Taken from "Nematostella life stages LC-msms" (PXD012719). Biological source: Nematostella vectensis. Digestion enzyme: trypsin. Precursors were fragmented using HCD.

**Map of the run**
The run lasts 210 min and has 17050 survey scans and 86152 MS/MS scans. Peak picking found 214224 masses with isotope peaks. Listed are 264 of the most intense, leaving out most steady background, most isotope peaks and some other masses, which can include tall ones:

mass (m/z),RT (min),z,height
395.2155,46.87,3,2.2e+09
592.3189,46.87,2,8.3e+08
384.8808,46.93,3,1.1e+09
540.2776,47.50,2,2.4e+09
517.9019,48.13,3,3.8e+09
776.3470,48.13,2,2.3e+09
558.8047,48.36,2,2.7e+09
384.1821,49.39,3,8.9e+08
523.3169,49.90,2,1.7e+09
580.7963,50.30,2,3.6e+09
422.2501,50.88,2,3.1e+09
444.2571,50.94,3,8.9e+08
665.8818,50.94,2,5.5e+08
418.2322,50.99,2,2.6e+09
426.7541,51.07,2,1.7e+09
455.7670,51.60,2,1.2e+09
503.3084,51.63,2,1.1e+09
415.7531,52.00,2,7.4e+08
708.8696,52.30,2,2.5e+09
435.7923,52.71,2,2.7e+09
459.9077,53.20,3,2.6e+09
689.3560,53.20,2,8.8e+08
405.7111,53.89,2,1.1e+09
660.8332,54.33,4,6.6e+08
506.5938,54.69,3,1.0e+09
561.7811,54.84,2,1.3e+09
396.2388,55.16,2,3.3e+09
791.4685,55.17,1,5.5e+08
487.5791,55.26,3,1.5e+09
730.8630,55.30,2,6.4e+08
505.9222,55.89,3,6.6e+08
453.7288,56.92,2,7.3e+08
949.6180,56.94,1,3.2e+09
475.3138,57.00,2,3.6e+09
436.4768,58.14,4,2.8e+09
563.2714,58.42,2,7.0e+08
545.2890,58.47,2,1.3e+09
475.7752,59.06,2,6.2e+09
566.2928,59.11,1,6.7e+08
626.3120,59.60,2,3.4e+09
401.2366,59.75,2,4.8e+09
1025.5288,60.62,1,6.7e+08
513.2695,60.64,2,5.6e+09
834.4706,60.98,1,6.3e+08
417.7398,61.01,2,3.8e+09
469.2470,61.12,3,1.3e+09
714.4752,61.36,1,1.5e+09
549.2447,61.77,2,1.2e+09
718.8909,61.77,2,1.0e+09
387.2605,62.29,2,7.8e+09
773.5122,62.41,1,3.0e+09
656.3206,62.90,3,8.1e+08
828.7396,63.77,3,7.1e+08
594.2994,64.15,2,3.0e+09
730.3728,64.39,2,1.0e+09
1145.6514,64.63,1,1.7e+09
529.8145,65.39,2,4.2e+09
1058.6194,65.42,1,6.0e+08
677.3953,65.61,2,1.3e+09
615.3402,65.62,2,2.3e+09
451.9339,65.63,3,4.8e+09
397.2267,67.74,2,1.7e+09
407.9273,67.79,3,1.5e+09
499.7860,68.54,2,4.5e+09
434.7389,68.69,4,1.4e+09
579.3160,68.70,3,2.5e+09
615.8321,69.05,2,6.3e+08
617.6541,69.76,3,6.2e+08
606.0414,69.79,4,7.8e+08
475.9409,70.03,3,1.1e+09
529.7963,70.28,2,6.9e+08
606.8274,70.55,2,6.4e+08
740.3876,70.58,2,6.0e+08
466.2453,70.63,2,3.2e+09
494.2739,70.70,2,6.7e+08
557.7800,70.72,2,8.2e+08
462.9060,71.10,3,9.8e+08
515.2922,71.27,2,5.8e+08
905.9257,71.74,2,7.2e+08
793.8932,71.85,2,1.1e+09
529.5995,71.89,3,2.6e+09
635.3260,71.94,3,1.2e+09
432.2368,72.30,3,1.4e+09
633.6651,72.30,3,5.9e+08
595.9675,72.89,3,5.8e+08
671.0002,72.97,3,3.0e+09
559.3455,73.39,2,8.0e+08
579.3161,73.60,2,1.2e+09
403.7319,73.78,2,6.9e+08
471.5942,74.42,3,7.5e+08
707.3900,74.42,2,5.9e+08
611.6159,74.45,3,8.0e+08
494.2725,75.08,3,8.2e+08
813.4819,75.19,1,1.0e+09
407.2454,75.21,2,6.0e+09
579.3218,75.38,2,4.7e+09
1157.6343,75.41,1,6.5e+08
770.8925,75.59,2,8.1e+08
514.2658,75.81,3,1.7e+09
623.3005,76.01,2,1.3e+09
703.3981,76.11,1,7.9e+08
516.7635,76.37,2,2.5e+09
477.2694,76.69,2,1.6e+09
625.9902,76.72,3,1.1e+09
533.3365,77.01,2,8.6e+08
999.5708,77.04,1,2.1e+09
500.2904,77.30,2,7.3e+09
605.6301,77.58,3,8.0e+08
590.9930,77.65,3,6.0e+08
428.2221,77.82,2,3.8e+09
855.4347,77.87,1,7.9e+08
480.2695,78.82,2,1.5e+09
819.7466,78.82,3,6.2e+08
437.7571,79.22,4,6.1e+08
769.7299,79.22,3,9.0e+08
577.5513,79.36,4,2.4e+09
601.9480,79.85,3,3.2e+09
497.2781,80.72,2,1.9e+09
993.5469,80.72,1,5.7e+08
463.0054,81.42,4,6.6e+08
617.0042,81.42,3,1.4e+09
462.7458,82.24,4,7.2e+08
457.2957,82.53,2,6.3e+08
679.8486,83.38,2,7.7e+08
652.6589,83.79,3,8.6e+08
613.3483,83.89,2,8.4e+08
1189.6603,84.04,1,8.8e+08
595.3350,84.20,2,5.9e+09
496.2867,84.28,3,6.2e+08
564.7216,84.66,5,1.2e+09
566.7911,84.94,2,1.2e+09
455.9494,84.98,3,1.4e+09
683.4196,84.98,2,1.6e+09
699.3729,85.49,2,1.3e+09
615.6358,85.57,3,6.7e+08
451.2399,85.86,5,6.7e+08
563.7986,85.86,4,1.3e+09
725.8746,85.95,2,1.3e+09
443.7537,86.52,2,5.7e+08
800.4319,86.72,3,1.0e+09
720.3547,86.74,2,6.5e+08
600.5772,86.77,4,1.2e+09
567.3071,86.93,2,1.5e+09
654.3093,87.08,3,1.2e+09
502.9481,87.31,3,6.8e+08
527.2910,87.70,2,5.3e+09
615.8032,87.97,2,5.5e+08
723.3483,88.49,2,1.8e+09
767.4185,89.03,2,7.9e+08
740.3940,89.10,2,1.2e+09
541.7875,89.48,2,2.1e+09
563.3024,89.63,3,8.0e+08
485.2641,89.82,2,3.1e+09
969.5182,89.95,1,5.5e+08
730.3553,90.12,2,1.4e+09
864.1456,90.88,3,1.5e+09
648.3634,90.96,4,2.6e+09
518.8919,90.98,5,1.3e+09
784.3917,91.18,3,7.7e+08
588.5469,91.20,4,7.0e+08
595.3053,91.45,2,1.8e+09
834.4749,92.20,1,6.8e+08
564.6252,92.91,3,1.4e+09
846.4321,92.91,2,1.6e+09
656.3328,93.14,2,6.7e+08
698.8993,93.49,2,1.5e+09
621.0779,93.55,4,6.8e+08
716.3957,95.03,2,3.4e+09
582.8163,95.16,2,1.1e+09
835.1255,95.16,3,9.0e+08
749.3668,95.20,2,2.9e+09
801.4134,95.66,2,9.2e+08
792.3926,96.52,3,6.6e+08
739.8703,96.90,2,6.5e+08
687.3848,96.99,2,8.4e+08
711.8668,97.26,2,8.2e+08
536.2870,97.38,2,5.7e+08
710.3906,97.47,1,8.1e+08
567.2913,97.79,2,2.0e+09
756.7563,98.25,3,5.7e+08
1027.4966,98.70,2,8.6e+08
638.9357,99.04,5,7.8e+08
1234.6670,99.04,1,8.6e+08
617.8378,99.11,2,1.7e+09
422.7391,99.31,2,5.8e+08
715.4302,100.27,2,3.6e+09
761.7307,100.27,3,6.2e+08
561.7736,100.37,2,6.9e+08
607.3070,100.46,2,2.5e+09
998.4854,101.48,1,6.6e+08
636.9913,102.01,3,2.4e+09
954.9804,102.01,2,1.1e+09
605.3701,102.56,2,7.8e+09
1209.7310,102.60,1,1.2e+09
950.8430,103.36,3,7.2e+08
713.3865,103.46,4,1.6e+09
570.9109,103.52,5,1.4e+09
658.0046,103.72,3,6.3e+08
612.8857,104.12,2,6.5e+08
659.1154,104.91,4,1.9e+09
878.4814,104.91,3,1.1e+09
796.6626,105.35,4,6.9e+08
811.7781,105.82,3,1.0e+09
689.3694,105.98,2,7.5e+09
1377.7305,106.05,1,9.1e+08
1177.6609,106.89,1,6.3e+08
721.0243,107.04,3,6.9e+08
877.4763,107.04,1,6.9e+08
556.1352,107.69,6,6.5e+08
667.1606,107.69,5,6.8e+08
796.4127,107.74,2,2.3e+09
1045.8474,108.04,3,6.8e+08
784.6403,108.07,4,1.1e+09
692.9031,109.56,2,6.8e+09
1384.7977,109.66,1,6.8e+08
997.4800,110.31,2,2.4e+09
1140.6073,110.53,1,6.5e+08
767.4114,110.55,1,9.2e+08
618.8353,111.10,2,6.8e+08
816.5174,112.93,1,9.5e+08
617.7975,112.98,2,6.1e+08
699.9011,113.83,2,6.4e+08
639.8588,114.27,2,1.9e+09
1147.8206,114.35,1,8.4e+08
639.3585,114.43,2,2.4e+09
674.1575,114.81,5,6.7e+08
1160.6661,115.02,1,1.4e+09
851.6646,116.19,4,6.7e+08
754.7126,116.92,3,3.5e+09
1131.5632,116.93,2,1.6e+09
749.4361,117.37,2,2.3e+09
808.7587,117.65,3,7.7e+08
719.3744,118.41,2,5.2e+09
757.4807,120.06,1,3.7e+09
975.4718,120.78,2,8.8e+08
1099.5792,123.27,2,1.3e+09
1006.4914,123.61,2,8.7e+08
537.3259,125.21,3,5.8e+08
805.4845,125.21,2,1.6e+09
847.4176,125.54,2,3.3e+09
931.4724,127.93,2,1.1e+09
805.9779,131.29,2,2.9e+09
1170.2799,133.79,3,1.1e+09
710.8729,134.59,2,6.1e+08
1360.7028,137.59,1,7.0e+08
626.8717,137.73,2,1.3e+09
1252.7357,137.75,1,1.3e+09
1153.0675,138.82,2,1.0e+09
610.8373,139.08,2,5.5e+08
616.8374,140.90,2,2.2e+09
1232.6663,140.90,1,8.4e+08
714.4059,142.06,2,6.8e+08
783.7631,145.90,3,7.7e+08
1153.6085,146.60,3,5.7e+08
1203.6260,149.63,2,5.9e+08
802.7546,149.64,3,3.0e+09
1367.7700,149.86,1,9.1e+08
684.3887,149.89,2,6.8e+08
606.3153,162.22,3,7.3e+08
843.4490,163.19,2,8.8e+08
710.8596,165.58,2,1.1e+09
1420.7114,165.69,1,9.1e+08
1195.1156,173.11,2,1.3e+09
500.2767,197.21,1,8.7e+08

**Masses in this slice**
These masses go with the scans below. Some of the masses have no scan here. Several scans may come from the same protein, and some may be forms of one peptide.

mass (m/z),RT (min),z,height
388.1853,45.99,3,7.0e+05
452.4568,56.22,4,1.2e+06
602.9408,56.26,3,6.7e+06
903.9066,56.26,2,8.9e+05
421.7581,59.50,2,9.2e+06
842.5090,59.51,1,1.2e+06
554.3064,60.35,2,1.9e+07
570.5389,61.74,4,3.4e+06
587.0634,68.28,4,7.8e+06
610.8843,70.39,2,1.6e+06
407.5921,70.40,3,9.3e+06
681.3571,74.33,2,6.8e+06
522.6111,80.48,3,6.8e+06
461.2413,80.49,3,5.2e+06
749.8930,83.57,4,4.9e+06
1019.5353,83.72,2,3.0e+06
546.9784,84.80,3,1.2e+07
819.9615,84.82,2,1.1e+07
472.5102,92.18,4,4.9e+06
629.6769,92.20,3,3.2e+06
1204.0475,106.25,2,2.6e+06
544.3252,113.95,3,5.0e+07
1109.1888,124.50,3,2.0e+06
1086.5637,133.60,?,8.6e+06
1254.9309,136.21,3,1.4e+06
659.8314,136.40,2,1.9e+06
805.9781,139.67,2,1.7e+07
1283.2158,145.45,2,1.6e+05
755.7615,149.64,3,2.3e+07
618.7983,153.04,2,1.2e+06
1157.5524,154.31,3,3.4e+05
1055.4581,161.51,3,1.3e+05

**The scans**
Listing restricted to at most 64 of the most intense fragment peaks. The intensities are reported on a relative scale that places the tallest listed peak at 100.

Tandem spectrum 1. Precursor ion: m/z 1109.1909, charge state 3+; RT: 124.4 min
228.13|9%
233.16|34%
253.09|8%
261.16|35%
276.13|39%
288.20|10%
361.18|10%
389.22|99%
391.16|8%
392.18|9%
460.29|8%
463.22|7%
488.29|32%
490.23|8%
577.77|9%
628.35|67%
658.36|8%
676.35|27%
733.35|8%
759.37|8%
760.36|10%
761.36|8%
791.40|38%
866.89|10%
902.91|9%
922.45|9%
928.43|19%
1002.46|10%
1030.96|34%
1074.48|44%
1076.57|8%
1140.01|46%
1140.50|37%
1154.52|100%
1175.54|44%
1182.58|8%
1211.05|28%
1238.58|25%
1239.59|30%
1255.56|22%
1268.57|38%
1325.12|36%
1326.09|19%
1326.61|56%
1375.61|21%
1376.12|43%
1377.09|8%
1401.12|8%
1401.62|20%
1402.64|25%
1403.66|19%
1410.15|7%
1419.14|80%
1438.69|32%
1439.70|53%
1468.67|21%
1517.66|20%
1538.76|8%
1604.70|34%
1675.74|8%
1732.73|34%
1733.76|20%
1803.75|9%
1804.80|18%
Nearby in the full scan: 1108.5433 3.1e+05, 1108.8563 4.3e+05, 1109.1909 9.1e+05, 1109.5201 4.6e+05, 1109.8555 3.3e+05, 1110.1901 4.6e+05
Top hit: LFQVSTLDAAMSGSLAGASDFTPEHDMQEIR with an M+1 precursor
Assignment confidence: confident
Protein: DNA replication licensing factor MCM5 (NEMVEDRAFT_v1g238608, A7RIT1)
Assignments: int QV at 228.13 | a(2) at 233.16 | int HD at 253.09 | b(2) at 261.16 | int FQ at 276.13 | y(2) at 288.20 | b(3) at 389.22 | a(4) at 460.29 | b(4) at 488.29 | y(9)^2 at 577.77 | b(6)-H2O at 658.36 | y(5) at 676.35 | y(15)^2 at 866.89 | y(7) at 928.43 | y(18)^2 at 1002.46 | y(19)^2 at 1030.96 | y(20)^2 at 1074.48 | y(21)^2 at 1140.01 | y(9) at 1154.52 | y(22)^2 at 1175.54 | y(23)^2 at 1211.05 | y(10) at 1255.56 | y(24)^2 at 1268.57 | b(26)^2 at 1325.12 | y(26)^2 at 1375.61 | y(26)^2 isotope at 1376.12 | y(11) at 1402.64 | y(27)-H2O^2 at 1410.15 | y(27)^2 at 1419.14 | y(28)^2 at 1468.67 | y(12) at 1517.66 | y(13) at 1604.70 | y(14) at 1675.74 | y(15) at 1732.73

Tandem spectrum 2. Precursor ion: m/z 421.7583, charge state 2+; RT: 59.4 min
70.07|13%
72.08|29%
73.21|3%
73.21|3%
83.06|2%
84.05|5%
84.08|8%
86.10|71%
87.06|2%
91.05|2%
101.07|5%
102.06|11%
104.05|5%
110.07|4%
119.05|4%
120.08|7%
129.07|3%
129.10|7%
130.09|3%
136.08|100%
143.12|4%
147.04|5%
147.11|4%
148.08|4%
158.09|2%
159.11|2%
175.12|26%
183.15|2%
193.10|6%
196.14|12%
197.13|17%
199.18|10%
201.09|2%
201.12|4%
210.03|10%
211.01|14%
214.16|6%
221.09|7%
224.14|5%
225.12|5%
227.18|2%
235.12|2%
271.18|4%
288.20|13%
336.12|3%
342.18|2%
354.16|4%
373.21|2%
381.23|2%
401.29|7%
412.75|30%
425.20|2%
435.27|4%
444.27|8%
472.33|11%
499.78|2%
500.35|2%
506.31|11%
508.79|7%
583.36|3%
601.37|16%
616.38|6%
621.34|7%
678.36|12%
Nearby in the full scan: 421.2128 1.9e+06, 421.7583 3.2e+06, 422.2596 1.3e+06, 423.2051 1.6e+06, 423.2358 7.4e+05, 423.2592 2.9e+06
Top hit: QLEAIIR
Assignment confidence: confident
Protein: DNA replication licensing factor MCM5 (NEMVEDRAFT_v1g238608, A7RIT1)
Assignments: imm E-H2O at 84.05 | imm L/I at 86.10 | a(1) at 101.07 | imm E at 102.06 | y(1)-NH3 at 158.09 | y(1) at 175.12 | a(2) at 214.16 | b(2)-H2O at 224.14 | b(2)-NH3 at 225.12 | y(2)-NH3 at 271.18 | y(2) at 288.20 | b(3)-NH3 at 354.16 | y(3) at 401.29 | parent-H2O^2 at 412.75 | b(4)-NH3 at 425.20 | y(4) at 472.33 | y(5)-H2O at 583.36 | y(5) at 601.37
Further peaks fit a co-eluting peptide: YGDAFIR (2+, m/z 421.21): b(2) at 221.09 | b(3) at 336.12 | y(3) at 435.27 | y(4) at 506.31 | y(5) at 621.34 | y(6) at 678.36

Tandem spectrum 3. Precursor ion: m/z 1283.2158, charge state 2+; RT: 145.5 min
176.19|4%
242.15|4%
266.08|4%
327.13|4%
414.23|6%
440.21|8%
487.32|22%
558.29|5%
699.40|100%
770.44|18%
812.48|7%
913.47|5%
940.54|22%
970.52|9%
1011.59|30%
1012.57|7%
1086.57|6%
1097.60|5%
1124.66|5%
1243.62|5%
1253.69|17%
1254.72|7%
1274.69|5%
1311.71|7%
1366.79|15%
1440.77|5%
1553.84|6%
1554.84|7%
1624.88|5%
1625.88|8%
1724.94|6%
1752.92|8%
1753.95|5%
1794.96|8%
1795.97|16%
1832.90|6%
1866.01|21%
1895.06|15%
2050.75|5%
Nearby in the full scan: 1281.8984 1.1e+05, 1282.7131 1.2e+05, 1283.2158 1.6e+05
Top hit: LKGDSGIVAEDIIEIAGAIPDNLIK with an M+1 precursor
Assignment confidence: confident
Protein: Replication factor C subunit 4 (NEMVEDRAFT_v1g166761, A7S5R5)
Assignments: int IAG at 242.15 | int PDN at 327.13 | b(4) at 414.23 | int IPDN at 440.21 | y(4) at 487.32 | b(6) at 558.29 | y(6) at 699.40 | b(8) at 770.44 | y(7) at 812.48 | y(9) at 940.54 | b(10) at 970.52 | y(10) at 1011.59 | y(11) at 1124.66 | y(12) at 1253.69 | b(13) at 1311.71 | y(13) at 1366.79 | b(14) at 1440.77 | b(15) at 1553.84 | b(15) isotope at 1554.84 | b(16) at 1624.88 | b(16) isotope at 1625.88 | a(18) at 1724.94 | b(18) at 1752.92 | y(17) at 1794.96 | y(17) isotope at 1795.97 | b(19) at 1866.01

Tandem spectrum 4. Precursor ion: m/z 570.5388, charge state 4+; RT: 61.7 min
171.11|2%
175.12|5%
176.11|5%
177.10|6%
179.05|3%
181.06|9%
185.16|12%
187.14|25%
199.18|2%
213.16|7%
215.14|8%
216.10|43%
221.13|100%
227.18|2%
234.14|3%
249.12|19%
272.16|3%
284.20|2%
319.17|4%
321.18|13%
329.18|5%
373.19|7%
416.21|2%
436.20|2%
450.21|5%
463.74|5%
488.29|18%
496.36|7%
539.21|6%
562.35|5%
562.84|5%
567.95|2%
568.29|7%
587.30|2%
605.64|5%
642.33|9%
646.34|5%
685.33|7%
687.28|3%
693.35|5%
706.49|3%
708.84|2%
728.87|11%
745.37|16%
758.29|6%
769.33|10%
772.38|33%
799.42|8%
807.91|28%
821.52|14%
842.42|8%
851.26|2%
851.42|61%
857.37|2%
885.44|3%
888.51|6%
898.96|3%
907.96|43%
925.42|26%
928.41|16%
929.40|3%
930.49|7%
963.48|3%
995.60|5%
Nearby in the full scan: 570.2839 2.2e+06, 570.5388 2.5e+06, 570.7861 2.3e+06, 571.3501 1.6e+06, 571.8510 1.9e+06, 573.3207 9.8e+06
Top hit: TFSQLSASASRPDGKPC(cam)PPFK with an M+1 precursor
Assignment confidence: confident
Protein: Replication factor C subunit 4 (NEMVEDRAFT_v1g166761, A7S5R5)
Assignments: int SQ at 216.10 | a(2) at 221.13 | b(2) at 249.12 | int LSA at 272.16 | int SQL at 329.18 | y(6)^2 at 373.19 | int SQLS at 416.21 | y(4) at 488.29 | y(16)^3 at 567.95 | y(16)^3 isotope at 568.29 | y(17)^3 at 605.64 | y(12)^2 at 693.35 | y(13)^2 at 728.87 | y(6) at 745.37 | y(14)^2 at 772.38 | y(15)^2 at 807.91 | y(16)-H2O^2 at 842.42 | y(16)^2 at 851.42 | y(17)-H2O^2 at 898.96 | y(17)^2 at 907.96 | y(8) at 930.49 | y(18)-NH3^2 at 963.48

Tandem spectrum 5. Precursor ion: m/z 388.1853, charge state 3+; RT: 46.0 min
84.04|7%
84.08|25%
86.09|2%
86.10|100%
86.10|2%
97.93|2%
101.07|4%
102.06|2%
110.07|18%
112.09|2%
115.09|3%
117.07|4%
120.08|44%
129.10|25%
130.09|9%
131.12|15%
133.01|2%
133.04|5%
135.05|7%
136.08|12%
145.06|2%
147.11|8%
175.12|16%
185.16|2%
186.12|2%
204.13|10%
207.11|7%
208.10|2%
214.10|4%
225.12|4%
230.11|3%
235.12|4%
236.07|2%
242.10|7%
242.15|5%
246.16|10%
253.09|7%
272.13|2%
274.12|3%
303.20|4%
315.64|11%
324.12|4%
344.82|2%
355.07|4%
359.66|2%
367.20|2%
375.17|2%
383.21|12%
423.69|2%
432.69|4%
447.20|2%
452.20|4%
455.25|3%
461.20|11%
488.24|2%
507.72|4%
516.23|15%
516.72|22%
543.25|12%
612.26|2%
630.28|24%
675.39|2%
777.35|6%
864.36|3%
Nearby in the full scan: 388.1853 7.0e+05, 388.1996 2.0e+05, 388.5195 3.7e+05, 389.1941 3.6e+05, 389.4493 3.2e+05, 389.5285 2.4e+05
Top hit: IQGSFSC(cam)HAR
Assignment confidence: confident
Protein: Vascular cell adhesion molecule 1-like protein (J7H532)
Assignments: imm Q-NH3 at 84.04 | imm L/I at 86.10 | imm Q at 101.07 | imm H at 110.07 | imm R-NH3 at 112.09 | int GS-CO at 117.07 | imm F at 120.08 | imm C(cam) at 133.04 | int GS at 145.06 | y(1) at 175.12 | b(2)-NH3 at 225.12 | b(2) at 242.15 | y(2) at 246.16 | y(4)^2 at 272.13 | y(5)^2 at 315.64 | y(3) at 383.21 | y(7)-H2O^2 at 423.69 | y(7)^2 at 432.69 | y(8)-H2O^2 at 452.20 | y(8)^2 at 461.20 | y(9)-H2O^2 at 516.23 | y(9)-NH3^2 at 516.72 | y(4) at 543.25 | y(5)-H2O at 612.26 | y(5) at 630.28 | y(6) at 777.35

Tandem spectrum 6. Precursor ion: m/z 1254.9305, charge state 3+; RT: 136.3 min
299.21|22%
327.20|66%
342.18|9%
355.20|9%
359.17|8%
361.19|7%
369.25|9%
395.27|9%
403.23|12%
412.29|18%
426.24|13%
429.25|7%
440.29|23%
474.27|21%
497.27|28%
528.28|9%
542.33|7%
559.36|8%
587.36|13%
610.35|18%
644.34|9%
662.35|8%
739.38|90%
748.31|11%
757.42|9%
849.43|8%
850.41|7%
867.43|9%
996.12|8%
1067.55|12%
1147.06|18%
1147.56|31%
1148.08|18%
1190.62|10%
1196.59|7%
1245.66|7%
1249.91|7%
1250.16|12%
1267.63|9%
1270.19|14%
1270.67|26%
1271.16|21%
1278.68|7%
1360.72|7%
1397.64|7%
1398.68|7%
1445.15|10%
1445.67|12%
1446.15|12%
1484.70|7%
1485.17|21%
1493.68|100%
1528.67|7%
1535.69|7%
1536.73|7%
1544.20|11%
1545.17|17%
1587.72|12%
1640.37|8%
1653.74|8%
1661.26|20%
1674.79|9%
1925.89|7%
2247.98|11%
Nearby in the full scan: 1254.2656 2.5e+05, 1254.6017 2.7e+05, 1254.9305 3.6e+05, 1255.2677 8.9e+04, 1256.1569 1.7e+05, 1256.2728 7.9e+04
Top hit: LAAAIFSTPPSSTYDEALNHFEMAESLQPNFFSK with an M+2 precursor
Assignment confidence: probable
Protein: Regulator of microtubule dynamics protein 1 (NEMVEDRAFT_v1g129440, A7SS47)
Assignments: a(4) at 299.21 | b(4) at 327.20 | int PNF at 359.17 | y(6)-H2O^2 at 361.19 | int AAIF at 403.23 | a(5) at 412.29 | int SLQP at 426.24 | b(5) at 440.29 | y(4) at 528.28 | a(6) at 559.36 | b(6) at 587.36 | y(6) at 739.38 | b(8)-H2O at 757.42 | y(7)-H2O at 849.43 | y(7)-NH3 at 850.41 | y(7) at 867.43 | y(9) at 1067.55 | y(10) at 1196.59 | y(11) at 1267.63 | y(12) at 1398.68 | y(25)^2 at 1445.15 | y(26)-NH3^2 at 1485.17 | y(26)^2 at 1493.68 | y(27)-NH3^2 at 1535.69 | y(27)^2 at 1544.20 | y(28)^2 at 1587.72 | y(29)^2 at 1661.26 | y(14) at 1674.79 | y(16) at 1925.89

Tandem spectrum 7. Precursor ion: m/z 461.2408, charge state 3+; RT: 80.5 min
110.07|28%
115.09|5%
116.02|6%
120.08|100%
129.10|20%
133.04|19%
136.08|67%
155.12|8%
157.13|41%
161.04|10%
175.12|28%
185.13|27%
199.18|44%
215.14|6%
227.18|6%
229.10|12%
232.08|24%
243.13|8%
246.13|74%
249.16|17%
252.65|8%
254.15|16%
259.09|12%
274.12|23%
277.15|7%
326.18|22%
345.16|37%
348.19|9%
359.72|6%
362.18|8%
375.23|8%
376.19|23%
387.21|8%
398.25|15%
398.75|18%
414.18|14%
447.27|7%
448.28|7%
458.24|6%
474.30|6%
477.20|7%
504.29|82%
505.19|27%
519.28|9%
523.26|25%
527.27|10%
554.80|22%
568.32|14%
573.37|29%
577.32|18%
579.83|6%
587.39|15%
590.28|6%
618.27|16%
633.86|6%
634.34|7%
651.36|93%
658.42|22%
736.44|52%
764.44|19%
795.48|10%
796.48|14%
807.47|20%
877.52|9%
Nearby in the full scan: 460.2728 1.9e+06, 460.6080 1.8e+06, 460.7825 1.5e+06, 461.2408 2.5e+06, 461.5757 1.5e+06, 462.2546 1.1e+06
Top hit: C(cam)IAC(cam)LLFGGSRK
Assignment confidence: confident
Protein: DNA replication licensing factor MCM5 (NEMVEDRAFT_v1g238608, A7RIT1)
Assignments: imm F at 120.08 | y(1)-H2O at 129.10 | a(1) at 133.04 | int IA-CO at 157.13 | int IA at 185.13 | int LL-CO at 199.18 | int LL at 227.18 | int AC(cam) at 232.08 | a(2) at 246.13 | y(5)^2 at 252.65 | b(2) at 274.12 | y(6)^2 at 326.18 | b(3) at 345.16 | int C(cam)LL at 387.21 | y(4) at 447.27 | int IAC(cam)L at 458.24 | y(5) at 504.29 | b(4) at 505.19 | y(9)^2 at 519.28 | y(10)^2 at 554.80 | a(5) at 590.28 | b(5) at 618.27 | y(6) at 651.36 | y(7) at 764.44 | y(8) at 877.52

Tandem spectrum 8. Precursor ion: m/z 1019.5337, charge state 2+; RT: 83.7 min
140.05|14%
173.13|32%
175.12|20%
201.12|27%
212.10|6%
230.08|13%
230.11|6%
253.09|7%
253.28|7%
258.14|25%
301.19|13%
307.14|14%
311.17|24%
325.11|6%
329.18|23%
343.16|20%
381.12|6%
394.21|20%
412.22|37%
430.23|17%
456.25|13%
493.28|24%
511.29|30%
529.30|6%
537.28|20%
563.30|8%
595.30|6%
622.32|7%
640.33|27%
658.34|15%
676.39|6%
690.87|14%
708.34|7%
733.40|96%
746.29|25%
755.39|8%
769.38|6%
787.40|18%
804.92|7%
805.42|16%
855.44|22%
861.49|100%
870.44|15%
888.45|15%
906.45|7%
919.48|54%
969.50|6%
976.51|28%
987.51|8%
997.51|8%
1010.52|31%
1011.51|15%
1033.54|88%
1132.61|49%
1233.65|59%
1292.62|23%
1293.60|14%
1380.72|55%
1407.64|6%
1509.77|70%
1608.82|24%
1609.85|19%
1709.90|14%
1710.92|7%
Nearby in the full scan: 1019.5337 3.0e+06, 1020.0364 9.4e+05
Top hit: TVGATVEFTVGDKPVTNFR
Assignment confidence: confident
Protein: GMP phosphodiesterase delta subunit domain-containing protein (NEMVEDRAFT_v1g179537, A7RLW3)
Assignments: a(2) at 173.13 | y(1) at 175.12 | b(2) at 201.12 | int GAT-H2O at 212.10 | int GAT at 230.11 | b(3) at 258.14 | a(4) at 301.19 | b(4)-H2O at 311.17 | b(4) at 329.18 | b(5)-H2O at 412.22 | b(5) at 430.23 | b(6)-H2O at 511.29 | b(6) at 529.30 | y(4) at 537.28 | b(7)-H2O at 640.33 | b(7) at 658.34 | y(12)^2 at 690.87 | y(6) at 733.40 | y(13)^2 at 755.39 | b(8)-H2O at 787.40 | y(14)^2 at 804.92 | y(15)^2 at 855.44 | y(7) at 861.49 | b(9)-H2O at 888.45 | b(9) at 906.45 | y(17)^2 at 919.48 | y(8) at 976.51 | b(10)-H2O at 987.51 | parent-H2O^2 at 1010.52 | y(9) at 1033.54 | y(10) at 1132.61 | y(11) at 1233.65 | y(12) at 1380.72 | y(13) at 1509.77 | y(14) at 1608.82 | y(15) at 1709.90

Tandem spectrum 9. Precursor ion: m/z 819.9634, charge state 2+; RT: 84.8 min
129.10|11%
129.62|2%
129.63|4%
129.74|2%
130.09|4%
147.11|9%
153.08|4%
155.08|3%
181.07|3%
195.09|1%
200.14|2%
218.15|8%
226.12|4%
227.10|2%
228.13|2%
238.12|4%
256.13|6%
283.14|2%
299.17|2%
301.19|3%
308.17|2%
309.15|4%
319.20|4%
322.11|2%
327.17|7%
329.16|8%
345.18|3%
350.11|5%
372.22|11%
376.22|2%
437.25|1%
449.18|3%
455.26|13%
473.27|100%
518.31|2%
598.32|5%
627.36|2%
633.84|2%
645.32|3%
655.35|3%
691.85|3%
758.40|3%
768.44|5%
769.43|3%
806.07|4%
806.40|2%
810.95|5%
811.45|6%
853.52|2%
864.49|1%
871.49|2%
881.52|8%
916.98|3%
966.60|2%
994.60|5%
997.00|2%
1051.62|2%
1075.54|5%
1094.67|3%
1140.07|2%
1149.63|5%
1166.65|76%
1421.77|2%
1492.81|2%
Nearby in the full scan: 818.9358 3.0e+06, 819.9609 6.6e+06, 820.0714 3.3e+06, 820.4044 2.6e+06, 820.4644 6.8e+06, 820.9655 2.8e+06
Top hit: RGDINVLLLGDPGTAK
Assignment confidence: confident
Protein: DNA replication licensing factor MCM5 (NEMVEDRAFT_v1g238608, A7RIT1)
Assignments: y(1)-H2O at 129.10 | y(1)-NH3 at 130.09 | y(1) at 147.11 | int PG at 155.08 | y(2)-H2O at 200.14 | y(2) at 218.15 | int IN at 228.13 | int PGT-H2O at 238.12 | int PGT at 256.13 | y(3)-H2O at 301.19 | y(3) at 319.20 | int PGTA at 327.17 | b(3) at 329.16 | y(4) at 376.22 | y(5)-H2O at 455.26 | y(5) at 473.27 | a(6) at 627.36 | y(7) at 645.32 | b(6) at 655.35 | y(8) at 758.40 | b(7) at 768.44 | parent-H2O^2 at 810.95 | parent-NH3^2 at 811.45 | a(8) at 853.52 | b(8)-NH3 at 864.49 | y(9) at 871.49 | b(8) at 881.52 | a(9) at 966.60 | b(9) at 994.60 | b(10) at 1051.62 | b(11)-NH3 at 1149.63 | b(11) at 1166.65 | b(14) at 1421.77 | b(15) at 1492.81

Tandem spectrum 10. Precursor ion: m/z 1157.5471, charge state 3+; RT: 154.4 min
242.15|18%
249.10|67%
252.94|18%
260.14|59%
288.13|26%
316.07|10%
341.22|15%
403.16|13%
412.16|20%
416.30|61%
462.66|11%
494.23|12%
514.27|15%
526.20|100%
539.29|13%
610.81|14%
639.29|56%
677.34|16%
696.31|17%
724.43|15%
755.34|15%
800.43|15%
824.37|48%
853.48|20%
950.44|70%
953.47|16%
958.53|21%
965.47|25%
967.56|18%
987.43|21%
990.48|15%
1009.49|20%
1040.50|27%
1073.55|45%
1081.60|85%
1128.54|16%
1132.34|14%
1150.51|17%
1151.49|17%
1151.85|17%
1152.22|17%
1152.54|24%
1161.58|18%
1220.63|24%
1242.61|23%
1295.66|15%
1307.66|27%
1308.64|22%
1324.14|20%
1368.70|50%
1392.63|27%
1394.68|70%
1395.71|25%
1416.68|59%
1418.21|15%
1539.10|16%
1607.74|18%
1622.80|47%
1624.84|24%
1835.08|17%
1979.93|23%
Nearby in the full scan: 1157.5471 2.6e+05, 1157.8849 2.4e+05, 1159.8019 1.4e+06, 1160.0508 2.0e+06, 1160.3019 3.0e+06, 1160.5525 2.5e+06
Top hit: (pyro)-QHYNLGQYYLEVDLEDLSSFDENLADKLR
Assignment confidence: confident
Protein: DNA replication licensing factor MCM5 (NEMVEDRAFT_v1g238608, A7RIT1)
Assignments: b(2) at 249.10 | b(3) at 412.16 | y(3) at 416.30 | b(8)^2 at 494.23 | b(4) at 526.20 | y(10)^2 at 610.81 | b(5) at 639.29 | b(6) at 696.31 | b(7) at 824.37 | y(8) at 958.53 | b(8) at 987.43 | y(17)^2 at 990.48 | y(9) at 1073.55 | b(9) at 1150.51 | parent-NH3^3 at 1151.85 | y(10) at 1220.63 | y(21)^2 at 1242.61 | y(11) at 1307.66 | y(22)^2 at 1324.14 | b(11) at 1392.63 | y(12) at 1394.68 | y(24)^2 at 1416.68 | y(14) at 1622.80 | y(17) at 1979.93

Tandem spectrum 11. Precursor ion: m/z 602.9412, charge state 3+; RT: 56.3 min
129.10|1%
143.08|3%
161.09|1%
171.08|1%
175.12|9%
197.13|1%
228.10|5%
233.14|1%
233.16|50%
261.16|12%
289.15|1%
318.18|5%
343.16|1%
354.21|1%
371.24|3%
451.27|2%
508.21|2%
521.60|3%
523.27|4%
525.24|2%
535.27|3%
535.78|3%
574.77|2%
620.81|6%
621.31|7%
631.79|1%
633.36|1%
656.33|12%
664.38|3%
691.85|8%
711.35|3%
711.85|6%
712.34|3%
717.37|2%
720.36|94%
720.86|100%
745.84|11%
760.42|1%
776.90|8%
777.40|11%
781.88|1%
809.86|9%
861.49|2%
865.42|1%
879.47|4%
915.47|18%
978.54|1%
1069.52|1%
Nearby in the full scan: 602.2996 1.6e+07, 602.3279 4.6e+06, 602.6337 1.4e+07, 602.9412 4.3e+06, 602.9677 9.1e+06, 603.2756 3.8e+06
Top hit: STGAPMNPADEEEFRR
Assignment confidence: probable
Protein: DNA replication licensing factor MCM5 (NEMVEDRAFT_v1g238608, A7RIT1)
Assignments: a(2) at 161.09 | b(2)-H2O at 171.08 | y(1) at 175.12 | b(3)-H2O at 228.10 | y(9)^2 at 574.77 | y(10)^2 at 631.79 | y(12)^2 at 745.84 | y(14)^2 at 809.86 | y(6) at 865.42

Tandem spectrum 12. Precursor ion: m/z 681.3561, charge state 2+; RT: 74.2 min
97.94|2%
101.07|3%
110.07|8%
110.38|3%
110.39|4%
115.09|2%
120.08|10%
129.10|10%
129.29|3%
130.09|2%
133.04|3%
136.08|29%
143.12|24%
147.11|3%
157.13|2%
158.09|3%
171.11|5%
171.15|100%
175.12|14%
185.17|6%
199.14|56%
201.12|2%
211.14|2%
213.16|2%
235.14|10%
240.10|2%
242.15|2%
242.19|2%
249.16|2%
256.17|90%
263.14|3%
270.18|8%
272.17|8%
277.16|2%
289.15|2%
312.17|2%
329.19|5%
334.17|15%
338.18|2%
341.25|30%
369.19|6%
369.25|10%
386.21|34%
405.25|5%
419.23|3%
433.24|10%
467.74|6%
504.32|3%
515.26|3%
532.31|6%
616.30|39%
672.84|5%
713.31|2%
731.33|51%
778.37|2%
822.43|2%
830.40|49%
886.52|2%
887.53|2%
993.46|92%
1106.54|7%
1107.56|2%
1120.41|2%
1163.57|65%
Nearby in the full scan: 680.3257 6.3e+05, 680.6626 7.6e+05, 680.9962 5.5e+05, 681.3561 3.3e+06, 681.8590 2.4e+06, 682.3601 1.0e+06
Top hit: VVGIYVDTEGPGR
Assignment confidence: confident
Protein: DNA replication licensing factor MCM5 (NEMVEDRAFT_v1g238608, A7RIT1)
Assignments: imm Y at 136.08 | int GI-CO at 143.12 | y(1)-NH3 at 158.09 | int GI at 171.11 | a(2) at 171.15 | y(1) at 175.12 | b(2) at 199.14 | int YV-CO at 235.14 | int IY-CO at 249.16 | b(3) at 256.17 | int YV at 263.14 | int VGI at 270.18 | int IY at 277.16 | y(3)-NH3 at 312.17 | y(3) at 329.19 | int GIY at 334.17 | a(4) at 341.25 | y(4)-NH3 at 369.19 | b(4) at 369.25 | y(4) at 386.21 | int VGIY at 433.24 | a(5) at 504.32 | y(5) at 515.26 | b(5) at 532.31 | y(6) at 616.30 | parent-NH3^2 at 672.84 | y(7)-H2O at 713.31 | y(7) at 731.33 | y(8) at 830.40 | y(9) at 993.46 | y(10) at 1106.54 | y(11) at 1163.57

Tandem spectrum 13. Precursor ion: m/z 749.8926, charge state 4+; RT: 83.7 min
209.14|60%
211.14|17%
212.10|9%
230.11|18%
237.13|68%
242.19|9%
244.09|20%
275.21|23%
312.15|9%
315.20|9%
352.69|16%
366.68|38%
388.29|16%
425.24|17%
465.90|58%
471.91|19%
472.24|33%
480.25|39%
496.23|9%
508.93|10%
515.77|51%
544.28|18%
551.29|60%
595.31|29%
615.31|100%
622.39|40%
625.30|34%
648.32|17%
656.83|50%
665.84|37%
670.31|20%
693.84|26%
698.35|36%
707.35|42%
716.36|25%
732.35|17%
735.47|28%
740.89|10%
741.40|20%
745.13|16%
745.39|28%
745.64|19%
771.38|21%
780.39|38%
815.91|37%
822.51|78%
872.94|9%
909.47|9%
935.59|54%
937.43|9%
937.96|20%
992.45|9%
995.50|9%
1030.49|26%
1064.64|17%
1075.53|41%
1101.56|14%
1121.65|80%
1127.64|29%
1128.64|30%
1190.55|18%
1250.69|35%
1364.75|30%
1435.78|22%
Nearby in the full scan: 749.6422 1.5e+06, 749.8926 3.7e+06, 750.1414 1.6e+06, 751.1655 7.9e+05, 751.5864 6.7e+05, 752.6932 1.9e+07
Top hit: HVMQVHLNAAQTTQANEGELSLSFLKK with an M+2 precursor
Assignment confidence: confident
Protein: DNA replication licensing factor MCM5 (NEMVEDRAFT_v1g238608, A7RIT1)
Assignments: a(2) at 209.14 | int QT-H2O at 212.10 | int QT at 230.11 | b(2) at 237.13 | int LK at 242.19 | int NE at 244.09 | y(2) at 275.21 | b(6)^2 at 366.68 | y(3) at 388.29 | b(8)^2 at 480.25 | b(4) at 496.23 | b(9)^2 at 515.77 | b(15)^3 at 544.28 | b(10)^2 at 551.29 | b(5) at 595.31 | b(11)^2 at 615.31 | y(5) at 622.39 | b(17)^3 at 625.30 | b(12)-H2O^2 at 656.83 | b(12)^2 at 665.84 | b(13)-H2O^2 at 707.35 | b(13)^2 at 716.36 | b(6) at 732.35 | y(6) at 735.47 | parent-NH3^4 at 745.13 | parent-NH3^4 isotope at 745.39 | parent-NH3^4 2nd isotope at 745.64 | b(14)-H2O^2 at 771.38 | b(14)^2 at 780.39 | b(15)^2 at 815.91 | y(7) at 822.51 | b(16)^2 at 872.94 | y(8) at 935.59 | b(19)^2 at 1030.49 | y(9) at 1064.64 | b(10) at 1101.56 | y(10) at 1121.65 | y(11) at 1250.69 | y(12) at 1364.75 | y(13) at 1435.78

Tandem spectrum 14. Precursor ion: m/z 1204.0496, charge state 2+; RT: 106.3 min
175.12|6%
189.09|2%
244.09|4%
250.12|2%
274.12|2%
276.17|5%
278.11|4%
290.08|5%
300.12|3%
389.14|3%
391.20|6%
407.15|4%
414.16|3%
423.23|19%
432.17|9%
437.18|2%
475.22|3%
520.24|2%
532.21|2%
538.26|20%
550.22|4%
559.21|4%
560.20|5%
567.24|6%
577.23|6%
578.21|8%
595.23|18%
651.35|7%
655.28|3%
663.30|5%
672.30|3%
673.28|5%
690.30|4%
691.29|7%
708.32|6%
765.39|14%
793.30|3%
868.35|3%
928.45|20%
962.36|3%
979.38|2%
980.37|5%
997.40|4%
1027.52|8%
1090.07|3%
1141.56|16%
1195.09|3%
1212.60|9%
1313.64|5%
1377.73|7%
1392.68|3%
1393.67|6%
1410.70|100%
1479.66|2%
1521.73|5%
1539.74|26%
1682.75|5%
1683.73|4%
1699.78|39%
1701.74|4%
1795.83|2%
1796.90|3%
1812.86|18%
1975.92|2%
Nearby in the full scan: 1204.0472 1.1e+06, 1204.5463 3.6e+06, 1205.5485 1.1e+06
Top hit: STENYLC(cam)EPTANVYNIDFTR
Assignment confidence: confident
Protein: GMP phosphodiesterase delta subunit domain-containing protein (NEMVEDRAFT_v1g179537, A7RLW3)
Assignments: y(1) at 175.12 | b(2) at 189.09 | int EN at 244.09 | int NY-CO at 250.12 | int LC(cam) at 274.12 | y(2) at 276.17 | int NY at 278.11 | int C(cam)E at 290.08 | b(3)-H2O at 300.12 | int ENY-H2O at 389.14 | int NYL at 391.20 | int ENY at 407.15 | b(4)-H2O at 414.16 | y(3) at 423.23 | b(4) at 432.17 | int YLC(cam) at 437.18 | int ENYL at 520.24 | y(4) at 538.26 | a(5) at 567.24 | b(5)-H2O at 577.23 | b(5)-NH3 at 578.21 | b(5) at 595.23 | y(5) at 651.35 | b(6)-H2O at 690.30 | b(6)-NH3 at 691.29 | b(6) at 708.32 | y(6) at 765.39 | b(7) at 868.35 | y(7) at 928.45 | b(8)-H2O at 979.38 | b(8)-NH3 at 980.37 | b(8) at 997.40 | y(8) at 1027.52 | y(9) at 1141.56 | y(10) at 1212.60 | y(11) at 1313.64 | y(12)-H2O at 1392.68 | y(12)-NH3 at 1393.67 | y(12) at 1410.70 | b(13) at 1479.66 | y(13)-H2O at 1521.73 | y(13) at 1539.74 | y(14)-NH3 at 1682.75 | y(14) at 1699.78 | y(15)-NH3 at 1795.83 | y(15) at 1812.86 | y(16) at 1975.92

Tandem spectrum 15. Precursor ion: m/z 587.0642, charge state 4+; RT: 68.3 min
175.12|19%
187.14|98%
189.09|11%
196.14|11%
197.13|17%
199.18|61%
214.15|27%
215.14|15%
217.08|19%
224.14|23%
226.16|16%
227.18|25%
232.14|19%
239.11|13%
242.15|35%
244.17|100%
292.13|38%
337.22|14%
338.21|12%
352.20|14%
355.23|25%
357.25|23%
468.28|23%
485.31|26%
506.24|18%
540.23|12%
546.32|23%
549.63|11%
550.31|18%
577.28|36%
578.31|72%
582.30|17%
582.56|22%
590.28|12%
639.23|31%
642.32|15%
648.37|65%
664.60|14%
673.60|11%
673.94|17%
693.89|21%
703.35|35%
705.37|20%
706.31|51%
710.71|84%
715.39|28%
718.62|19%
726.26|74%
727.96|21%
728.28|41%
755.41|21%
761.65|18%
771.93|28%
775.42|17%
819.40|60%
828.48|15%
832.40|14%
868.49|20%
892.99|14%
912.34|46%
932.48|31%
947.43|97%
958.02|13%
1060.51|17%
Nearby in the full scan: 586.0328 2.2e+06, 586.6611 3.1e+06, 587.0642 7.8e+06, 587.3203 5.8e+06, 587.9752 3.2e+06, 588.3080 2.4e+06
Top hit: TISEEELLSKDSIRPEDVKR with an M+1 precursor
Assignment confidence: probable
Protein: GMP phosphodiesterase delta subunit domain-containing protein (NEMVEDRAFT_v1g179537, A7RLW3)
Assignments: y(1) at 175.12 | a(2) at 187.14 | b(2)-H2O at 197.13 | b(2) at 215.14 | y(8)^3 at 338.21 | y(9)^2 at 550.31 | parent-NH3^4 at 582.56 | y(18)^3 at 710.71 | y(12)^2 at 715.39 | y(13)^2 at 771.93 | y(14)^2 at 828.48 | y(15)^2 at 892.99

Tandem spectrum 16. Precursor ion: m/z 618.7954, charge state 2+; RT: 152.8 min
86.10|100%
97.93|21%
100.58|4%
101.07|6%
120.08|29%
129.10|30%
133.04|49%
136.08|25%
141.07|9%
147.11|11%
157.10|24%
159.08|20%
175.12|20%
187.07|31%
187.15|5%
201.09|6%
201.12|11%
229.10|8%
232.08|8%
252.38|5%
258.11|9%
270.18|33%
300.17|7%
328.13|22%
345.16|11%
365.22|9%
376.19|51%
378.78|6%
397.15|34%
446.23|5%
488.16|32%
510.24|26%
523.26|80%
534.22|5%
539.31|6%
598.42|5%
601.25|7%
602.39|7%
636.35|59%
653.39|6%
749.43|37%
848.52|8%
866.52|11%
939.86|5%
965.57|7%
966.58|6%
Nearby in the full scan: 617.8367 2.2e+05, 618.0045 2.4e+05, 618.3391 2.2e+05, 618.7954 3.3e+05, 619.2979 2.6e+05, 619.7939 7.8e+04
Top hit: C(pyrocam)IAC(cam)LLFGGSR
Assignment confidence: likely
Protein: DNA replication licensing factor MCM5 (NEMVEDRAFT_v1g238608, A7RIT1), if the peptide is right
Assignments: imm L/I at 86.10 | imm F at 120.08 | imm C(cam) at 133.04 | y(1) at 175.12 | a(2) at 229.10 | int AC(cam) at 232.08 | b(3) at 328.13 | int IAC(cam) at 345.16 | y(4) at 376.19 | y(8)-H2O^2 at 446.23 | b(4) at 488.16 | y(5) at 523.26 | b(5) at 601.25 | y(6) at 636.35 | y(7) at 749.43

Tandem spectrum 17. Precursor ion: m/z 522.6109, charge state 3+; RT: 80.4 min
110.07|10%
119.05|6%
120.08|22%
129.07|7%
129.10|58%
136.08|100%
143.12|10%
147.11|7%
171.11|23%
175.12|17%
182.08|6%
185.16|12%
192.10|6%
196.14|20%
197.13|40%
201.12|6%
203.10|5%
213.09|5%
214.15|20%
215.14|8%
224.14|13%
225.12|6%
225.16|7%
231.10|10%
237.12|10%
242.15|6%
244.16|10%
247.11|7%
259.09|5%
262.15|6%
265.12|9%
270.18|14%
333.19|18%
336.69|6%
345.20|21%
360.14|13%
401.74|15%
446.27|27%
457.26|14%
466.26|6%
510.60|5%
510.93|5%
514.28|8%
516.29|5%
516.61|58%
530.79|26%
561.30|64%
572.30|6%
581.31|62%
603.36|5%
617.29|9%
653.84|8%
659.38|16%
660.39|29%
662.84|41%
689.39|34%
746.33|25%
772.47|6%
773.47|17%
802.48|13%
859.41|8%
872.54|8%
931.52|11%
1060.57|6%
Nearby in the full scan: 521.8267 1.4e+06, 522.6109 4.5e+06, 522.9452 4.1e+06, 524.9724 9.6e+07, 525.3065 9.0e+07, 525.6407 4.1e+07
Top hit: QLYTEEIKDLASR
Assignment confidence: confident
Protein: Ig-like domain-containing protein (NEMVEDRAFT_v1g240549, A7RTE3)
Assignments: imm Y at 136.08 | y(1) at 175.12 | int TE-CO at 203.10 | int TE-H2O at 213.09 | a(2) at 214.15 | b(2)-H2O at 224.14 | b(2)-NH3 at 225.12 | int TE at 231.10 | int YT-CO at 237.12 | b(2) at 242.15 | int YT-H2O at 247.11 | y(2) at 262.15 | int YT at 265.12 | y(3) at 333.19 | y(6)-NH3^2 at 336.69 | y(6)^2 at 345.20 | int TEE at 360.14 | y(7)^2 at 401.74 | y(4) at 446.27 | y(8)-H2O^2 at 457.26 | y(8)^2 at 466.26 | parent-H2O^3 at 516.61 | y(9)^2 at 530.79 | y(5) at 561.30 | y(10)-H2O^2 at 572.30 | y(10)^2 at 581.31 | b(5)-H2O at 617.29 | y(11)-H2O^2 at 653.84 | y(11)^2 at 662.84 | y(6) at 689.39 | b(6)-H2O at 746.33 | y(7) at 802.48 | b(7)-H2O at 859.41 | y(8) at 931.52 | y(9) at 1060.57

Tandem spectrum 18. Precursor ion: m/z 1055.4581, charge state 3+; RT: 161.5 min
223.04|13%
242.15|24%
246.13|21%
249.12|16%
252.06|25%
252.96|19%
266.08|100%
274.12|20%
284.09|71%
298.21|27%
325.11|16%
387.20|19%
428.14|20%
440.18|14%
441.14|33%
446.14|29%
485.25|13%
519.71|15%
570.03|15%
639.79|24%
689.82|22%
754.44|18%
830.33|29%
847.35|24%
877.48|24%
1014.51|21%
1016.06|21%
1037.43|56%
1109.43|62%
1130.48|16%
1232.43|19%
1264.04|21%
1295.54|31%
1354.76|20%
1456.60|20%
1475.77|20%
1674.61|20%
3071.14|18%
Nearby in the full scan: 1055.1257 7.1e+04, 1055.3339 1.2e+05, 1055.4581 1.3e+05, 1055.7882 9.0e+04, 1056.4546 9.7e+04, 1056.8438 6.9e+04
Top hit: C(cam)LIDGADEYLQVLSMC(cam)SVMMQQFC(cam)HAG with an M+1 precursor
Assignment confidence: possible
Protein: Replication factor C subunit 4 (NEMVEDRAFT_v1g166761, A7S5R5), if the peptide is right
Assignments: a(2) at 246.13 | b(2) at 274.12 | b(3) at 387.20 | y(7) at 847.35 | b(9) at 1037.43 | y(9) at 1109.43 | y(11) at 1295.54

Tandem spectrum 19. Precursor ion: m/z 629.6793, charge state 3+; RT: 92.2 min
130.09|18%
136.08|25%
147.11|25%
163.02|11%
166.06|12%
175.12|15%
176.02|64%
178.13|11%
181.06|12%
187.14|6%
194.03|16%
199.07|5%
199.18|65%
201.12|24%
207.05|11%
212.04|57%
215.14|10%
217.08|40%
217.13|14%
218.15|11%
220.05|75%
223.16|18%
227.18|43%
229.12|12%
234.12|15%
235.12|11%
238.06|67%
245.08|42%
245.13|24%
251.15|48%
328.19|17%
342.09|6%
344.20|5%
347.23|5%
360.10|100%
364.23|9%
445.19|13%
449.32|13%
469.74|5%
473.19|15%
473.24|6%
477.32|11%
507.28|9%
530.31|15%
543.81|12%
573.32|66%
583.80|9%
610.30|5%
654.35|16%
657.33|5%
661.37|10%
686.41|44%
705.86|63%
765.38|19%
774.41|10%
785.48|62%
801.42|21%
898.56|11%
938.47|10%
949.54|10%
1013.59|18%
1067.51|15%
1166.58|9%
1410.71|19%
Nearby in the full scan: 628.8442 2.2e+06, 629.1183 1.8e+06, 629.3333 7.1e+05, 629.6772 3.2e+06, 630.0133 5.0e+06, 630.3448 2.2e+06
Top hit: IILHPFVEHFFSTTAK
Assignment confidence: confident
Protein: JmjC domain-containing protein (NEMVEDRAFT_v1g159444, A7RJB5)
Assignments: y(1)-NH3 at 130.09 | y(1) at 147.11 | a(2) at 199.18 | y(2)-NH3 at 201.12 | y(2) at 218.15 | b(2) at 227.18 | int PFV at 344.20 | int ILH at 364.23 | a(4) at 449.32 | y(8)^2 at 469.74 | int PFVE at 473.24 | b(4) at 477.32 | y(5) at 507.28 | b(9)^2 at 543.81 | y(10)^2 at 583.80 | int PFVEH at 610.30 | y(6) at 654.35 | y(11)^2 at 657.33 | y(12)^2 at 705.86 | y(13)-H2O^2 at 765.38 | y(7) at 801.42 | y(8) at 938.47 | b(8) at 949.54 | y(9) at 1067.51 | y(10) at 1166.58 | y(12) at 1410.71

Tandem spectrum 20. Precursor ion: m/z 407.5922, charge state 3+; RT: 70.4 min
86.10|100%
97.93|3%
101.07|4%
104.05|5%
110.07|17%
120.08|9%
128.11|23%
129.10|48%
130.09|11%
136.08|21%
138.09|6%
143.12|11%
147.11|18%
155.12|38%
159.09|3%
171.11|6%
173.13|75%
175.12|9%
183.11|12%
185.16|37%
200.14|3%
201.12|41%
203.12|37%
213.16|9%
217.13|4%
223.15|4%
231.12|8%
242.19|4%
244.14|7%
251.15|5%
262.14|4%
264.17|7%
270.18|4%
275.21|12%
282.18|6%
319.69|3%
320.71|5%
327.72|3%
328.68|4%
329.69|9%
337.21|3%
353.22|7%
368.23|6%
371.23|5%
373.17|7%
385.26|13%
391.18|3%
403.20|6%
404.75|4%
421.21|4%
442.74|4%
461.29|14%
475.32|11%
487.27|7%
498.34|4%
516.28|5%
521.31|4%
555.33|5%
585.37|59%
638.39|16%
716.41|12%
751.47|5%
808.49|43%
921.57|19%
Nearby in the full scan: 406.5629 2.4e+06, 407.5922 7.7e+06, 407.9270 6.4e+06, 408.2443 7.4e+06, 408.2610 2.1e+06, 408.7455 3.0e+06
Top hit: VTVIGIYSIKK
Assignment confidence: confident
Protein: DNA replication licensing factor MCM5 (NEMVEDRAFT_v1g238608, A7RIT1)
Assignments: imm L/I at 86.10 | y(1)-H2O at 129.10 | y(1)-NH3 at 130.09 | imm Y at 136.08 | int IG-CO at 143.12 | y(1) at 147.11 | int IG at 171.11 | a(2) at 173.13 | b(2)-H2O at 183.11 | int VI-CO at 185.16 | b(2) at 201.12 | int VI at 213.16 | int IK at 242.19 | int VIG at 270.18 | y(2) at 275.21 | b(3)-H2O at 282.18 | y(5)^2 at 319.69 | int TVIG at 371.23 | y(7)^2 at 404.75 | int GIYS at 421.21 | y(8)^2 at 461.29 | y(4) at 475.32 | y(5) at 638.39 | y(6) at 751.47 | y(7) at 808.49 | y(8) at 921.57

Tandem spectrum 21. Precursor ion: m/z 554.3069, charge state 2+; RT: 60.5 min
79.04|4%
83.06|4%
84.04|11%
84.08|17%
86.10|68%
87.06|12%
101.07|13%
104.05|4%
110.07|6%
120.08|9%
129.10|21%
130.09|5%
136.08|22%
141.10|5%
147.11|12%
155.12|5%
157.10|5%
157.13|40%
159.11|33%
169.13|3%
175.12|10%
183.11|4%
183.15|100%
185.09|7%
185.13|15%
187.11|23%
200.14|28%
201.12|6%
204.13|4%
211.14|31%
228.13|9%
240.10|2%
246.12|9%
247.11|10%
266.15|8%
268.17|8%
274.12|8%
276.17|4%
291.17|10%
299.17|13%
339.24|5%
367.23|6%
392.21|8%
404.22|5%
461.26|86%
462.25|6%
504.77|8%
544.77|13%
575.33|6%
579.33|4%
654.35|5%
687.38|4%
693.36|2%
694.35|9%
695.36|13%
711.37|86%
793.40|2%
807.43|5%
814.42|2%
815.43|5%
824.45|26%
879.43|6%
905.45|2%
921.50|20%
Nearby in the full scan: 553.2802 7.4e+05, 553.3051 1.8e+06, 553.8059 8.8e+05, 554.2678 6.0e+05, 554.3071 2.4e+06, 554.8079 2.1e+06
Top hit: VSPIGVYTSGK
Assignment confidence: confident
Protein: DNA replication licensing factor MCM5 (NEMVEDRAFT_v1g238608, A7RIT1)
Assignments: imm K-NH3 at 84.08 | imm L/I at 86.10 | y(1)-H2O at 129.10 | y(1)-NH3 at 130.09 | imm Y at 136.08 | y(1) at 147.11 | int GV at 157.10 | a(2) at 159.11 | int PI-CO at 183.15 | int SP at 185.09 | b(2) at 187.11 | y(2) at 204.13 | int PI at 211.14 | b(3)-H2O at 266.15 | int PIG at 268.17 | y(3) at 291.17 | int PIGV at 367.23 | y(4) at 392.21 | y(9)^2 at 461.26 | y(10)^2 at 504.77 | y(6) at 654.35 | y(7)-H2O at 693.36 | y(7)-NH3 at 694.35 | y(7) at 711.37 | y(8)-NH3 at 807.43 | y(8) at 824.45 | y(9) at 921.50

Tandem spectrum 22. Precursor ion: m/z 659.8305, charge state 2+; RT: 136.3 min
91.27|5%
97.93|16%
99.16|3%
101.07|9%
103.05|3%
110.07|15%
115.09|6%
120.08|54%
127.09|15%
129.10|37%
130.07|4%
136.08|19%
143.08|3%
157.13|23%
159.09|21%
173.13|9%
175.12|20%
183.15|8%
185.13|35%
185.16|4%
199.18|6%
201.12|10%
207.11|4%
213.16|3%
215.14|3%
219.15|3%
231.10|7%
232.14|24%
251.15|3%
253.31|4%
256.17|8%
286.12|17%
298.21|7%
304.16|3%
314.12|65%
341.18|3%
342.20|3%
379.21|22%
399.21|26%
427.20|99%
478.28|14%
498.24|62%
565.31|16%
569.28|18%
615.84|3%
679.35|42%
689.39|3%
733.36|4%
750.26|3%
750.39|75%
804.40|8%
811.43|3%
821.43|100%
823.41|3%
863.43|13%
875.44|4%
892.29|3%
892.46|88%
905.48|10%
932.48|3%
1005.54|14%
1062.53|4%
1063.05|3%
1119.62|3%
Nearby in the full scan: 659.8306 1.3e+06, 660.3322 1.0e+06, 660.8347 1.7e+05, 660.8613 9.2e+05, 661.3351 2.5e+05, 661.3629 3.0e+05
Top hit: C(pyrocam)AVLAAANSVFGR
Assignment confidence: likely
Protein: DNA replication licensing factor MCM5 (NEMVEDRAFT_v1g238608, A7RIT1), if the peptide is right
Assignments: int AA-CO at 115.09 | imm F at 120.08 | int AA at 143.08 | int LA-CO at 157.13 | y(1) at 175.12 | int LA at 185.13 | int VL-CO at 185.16 | int VL at 213.16 | y(2) at 232.14 | int LAA at 256.17 | a(3) at 286.12 | b(3) at 314.12 | y(3) at 379.21 | a(4) at 399.21 | b(4) at 427.20 | y(4) at 478.28 | b(5) at 498.24 | y(5) at 565.31 | b(6) at 569.28 | y(6) at 679.35 | y(7)-NH3 at 733.36 | y(7) at 750.39 | y(8)-NH3 at 804.40 | y(8) at 821.43 | y(9)-NH3 at 875.44 | y(9) at 892.46 | y(10) at 1005.54

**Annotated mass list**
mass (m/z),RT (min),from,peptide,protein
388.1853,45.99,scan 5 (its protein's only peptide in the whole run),IQGSFSC(cam)HAR,Vascular cell adhesion molecule 1-like protein (J7H532) (rests on one peptide)
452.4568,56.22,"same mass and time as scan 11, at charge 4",STGAPMNPADEEEFRR,DNA replication licensing factor MCM5 (A7RIT1)
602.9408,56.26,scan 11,STGAPMNPADEEEFRR,DNA replication licensing factor MCM5 (A7RIT1)
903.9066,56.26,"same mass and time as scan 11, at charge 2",STGAPMNPADEEEFRR,DNA replication licensing factor MCM5 (A7RIT1)
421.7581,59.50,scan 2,QLEAIIR,DNA replication licensing factor MCM5 (A7RIT1)
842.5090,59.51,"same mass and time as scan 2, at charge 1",QLEAIIR,DNA replication licensing factor MCM5 (A7RIT1)
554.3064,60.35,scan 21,VSPIGVYTSGK,DNA replication licensing factor MCM5 (A7RIT1)
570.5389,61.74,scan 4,TFSQLSASASRPDGKPC(cam)PPFK with an M+1 precursor,Replication factor C subunit 4 (A7S5R5)
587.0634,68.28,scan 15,TISEEELLSKDSIRPEDVKR with an M+1 precursor,GMP phosphodiesterase delta subunit domain-containing protein (A7RLW3)
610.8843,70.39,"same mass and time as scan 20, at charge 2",VTVIGIYSIKK,DNA replication licensing factor MCM5 (A7RIT1)
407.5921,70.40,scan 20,VTVIGIYSIKK,DNA replication licensing factor MCM5 (A7RIT1)
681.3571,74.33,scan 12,VVGIYVDTEGPGR,DNA replication licensing factor MCM5 (A7RIT1)
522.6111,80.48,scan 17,QLYTEEIKDLASR,Ig-like domain-containing protein (A7RTE3)
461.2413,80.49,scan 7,C(cam)IAC(cam)LLFGGSRK,DNA replication licensing factor MCM5 (A7RIT1)
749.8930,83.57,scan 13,HVMQVHLNAAQTTQANEGELSLSFLKK with an M+2 precursor,DNA replication licensing factor MCM5 (A7RIT1)
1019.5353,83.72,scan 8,TVGATVEFTVGDKPVTNFR,GMP phosphodiesterase delta subunit domain-containing protein (A7RLW3)
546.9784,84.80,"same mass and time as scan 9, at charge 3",RGDINVLLLGDPGTAK,DNA replication licensing factor MCM5 (A7RIT1)
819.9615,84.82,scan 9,RGDINVLLLGDPGTAK,DNA replication licensing factor MCM5 (A7RIT1)
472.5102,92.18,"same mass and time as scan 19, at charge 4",IILHPFVEHFFSTTAK,JmjC domain-containing protein (A7RJB5)
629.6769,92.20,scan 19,IILHPFVEHFFSTTAK,JmjC domain-containing protein (A7RJB5)
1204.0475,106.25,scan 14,STENYLC(cam)EPTANVYNIDFTR,GMP phosphodiesterase delta subunit domain-containing protein (A7RLW3)
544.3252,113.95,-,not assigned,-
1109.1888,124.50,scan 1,LFQVSTLDAAMSGSLAGASDFTPEHDMQEIR with an M+1 precursor,DNA replication licensing factor MCM5 (A7RIT1)
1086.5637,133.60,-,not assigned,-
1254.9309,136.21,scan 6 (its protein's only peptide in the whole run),LAAAIFSTPPSSTYDEALNHFEMAESLQPNFFSK with an M+2 precursor,Regulator of microtubule dynamics protein 1 (A7SS47) (rests on one peptide)
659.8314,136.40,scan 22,C(pyrocam)AVLAAANSVFGR (uncertain),"DNA replication licensing factor MCM5 (A7RIT1), if the peptide is right"
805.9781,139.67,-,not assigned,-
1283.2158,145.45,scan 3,LKGDSGIVAEDIIEIAGAIPDNLIK with an M+1 precursor,Replication factor C subunit 4 (A7S5R5)
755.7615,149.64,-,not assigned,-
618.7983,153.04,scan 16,C(pyrocam)IAC(cam)LLFGGSR (uncertain),"DNA replication licensing factor MCM5 (A7RIT1), if the peptide is right"
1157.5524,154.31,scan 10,(pyro)-QHYNLGQYYLEVDLEDLSSFDENLADKLR,DNA replication licensing factor MCM5 (A7RIT1)
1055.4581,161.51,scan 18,C(cam)LIDGADEYLQVLSMC(cam)SVMMQQFC(cam)HAG with an M+1 precursor (uncertain),"Replication factor C subunit 4 (A7S5R5), if the peptide is right"

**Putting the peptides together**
- Scans 1, 2, 7, 9, 10, 11, 12, 13, 20 and 21: 10 peptides of DNA replication licensing factor MCM5 (NEMVEDRAFT_v1g238608, A7RIT1). These scans cover residues 57-85, 259-269, 292-320, 348-359, 368-383, 393-403, 531-557, 608-614 and 639-669 of its 730 residues. Scans 16 and 22 may belong here too.
- Scans 3 and 4: 2 peptides of Replication factor C subunit 4 (NEMVEDRAFT_v1g166761, A7S5R5). These scans cover residues 118-138 and 244-268 of its 357 residues. Scan 18 may belong here too.
- Scans 8, 14 and 15: 3 peptides of GMP phosphodiesterase delta subunit domain-containing protein (NEMVEDRAFT_v1g179537, A7RLW3). These scans cover residues 32-51, 55-74 and 125-143 of its 221 residues.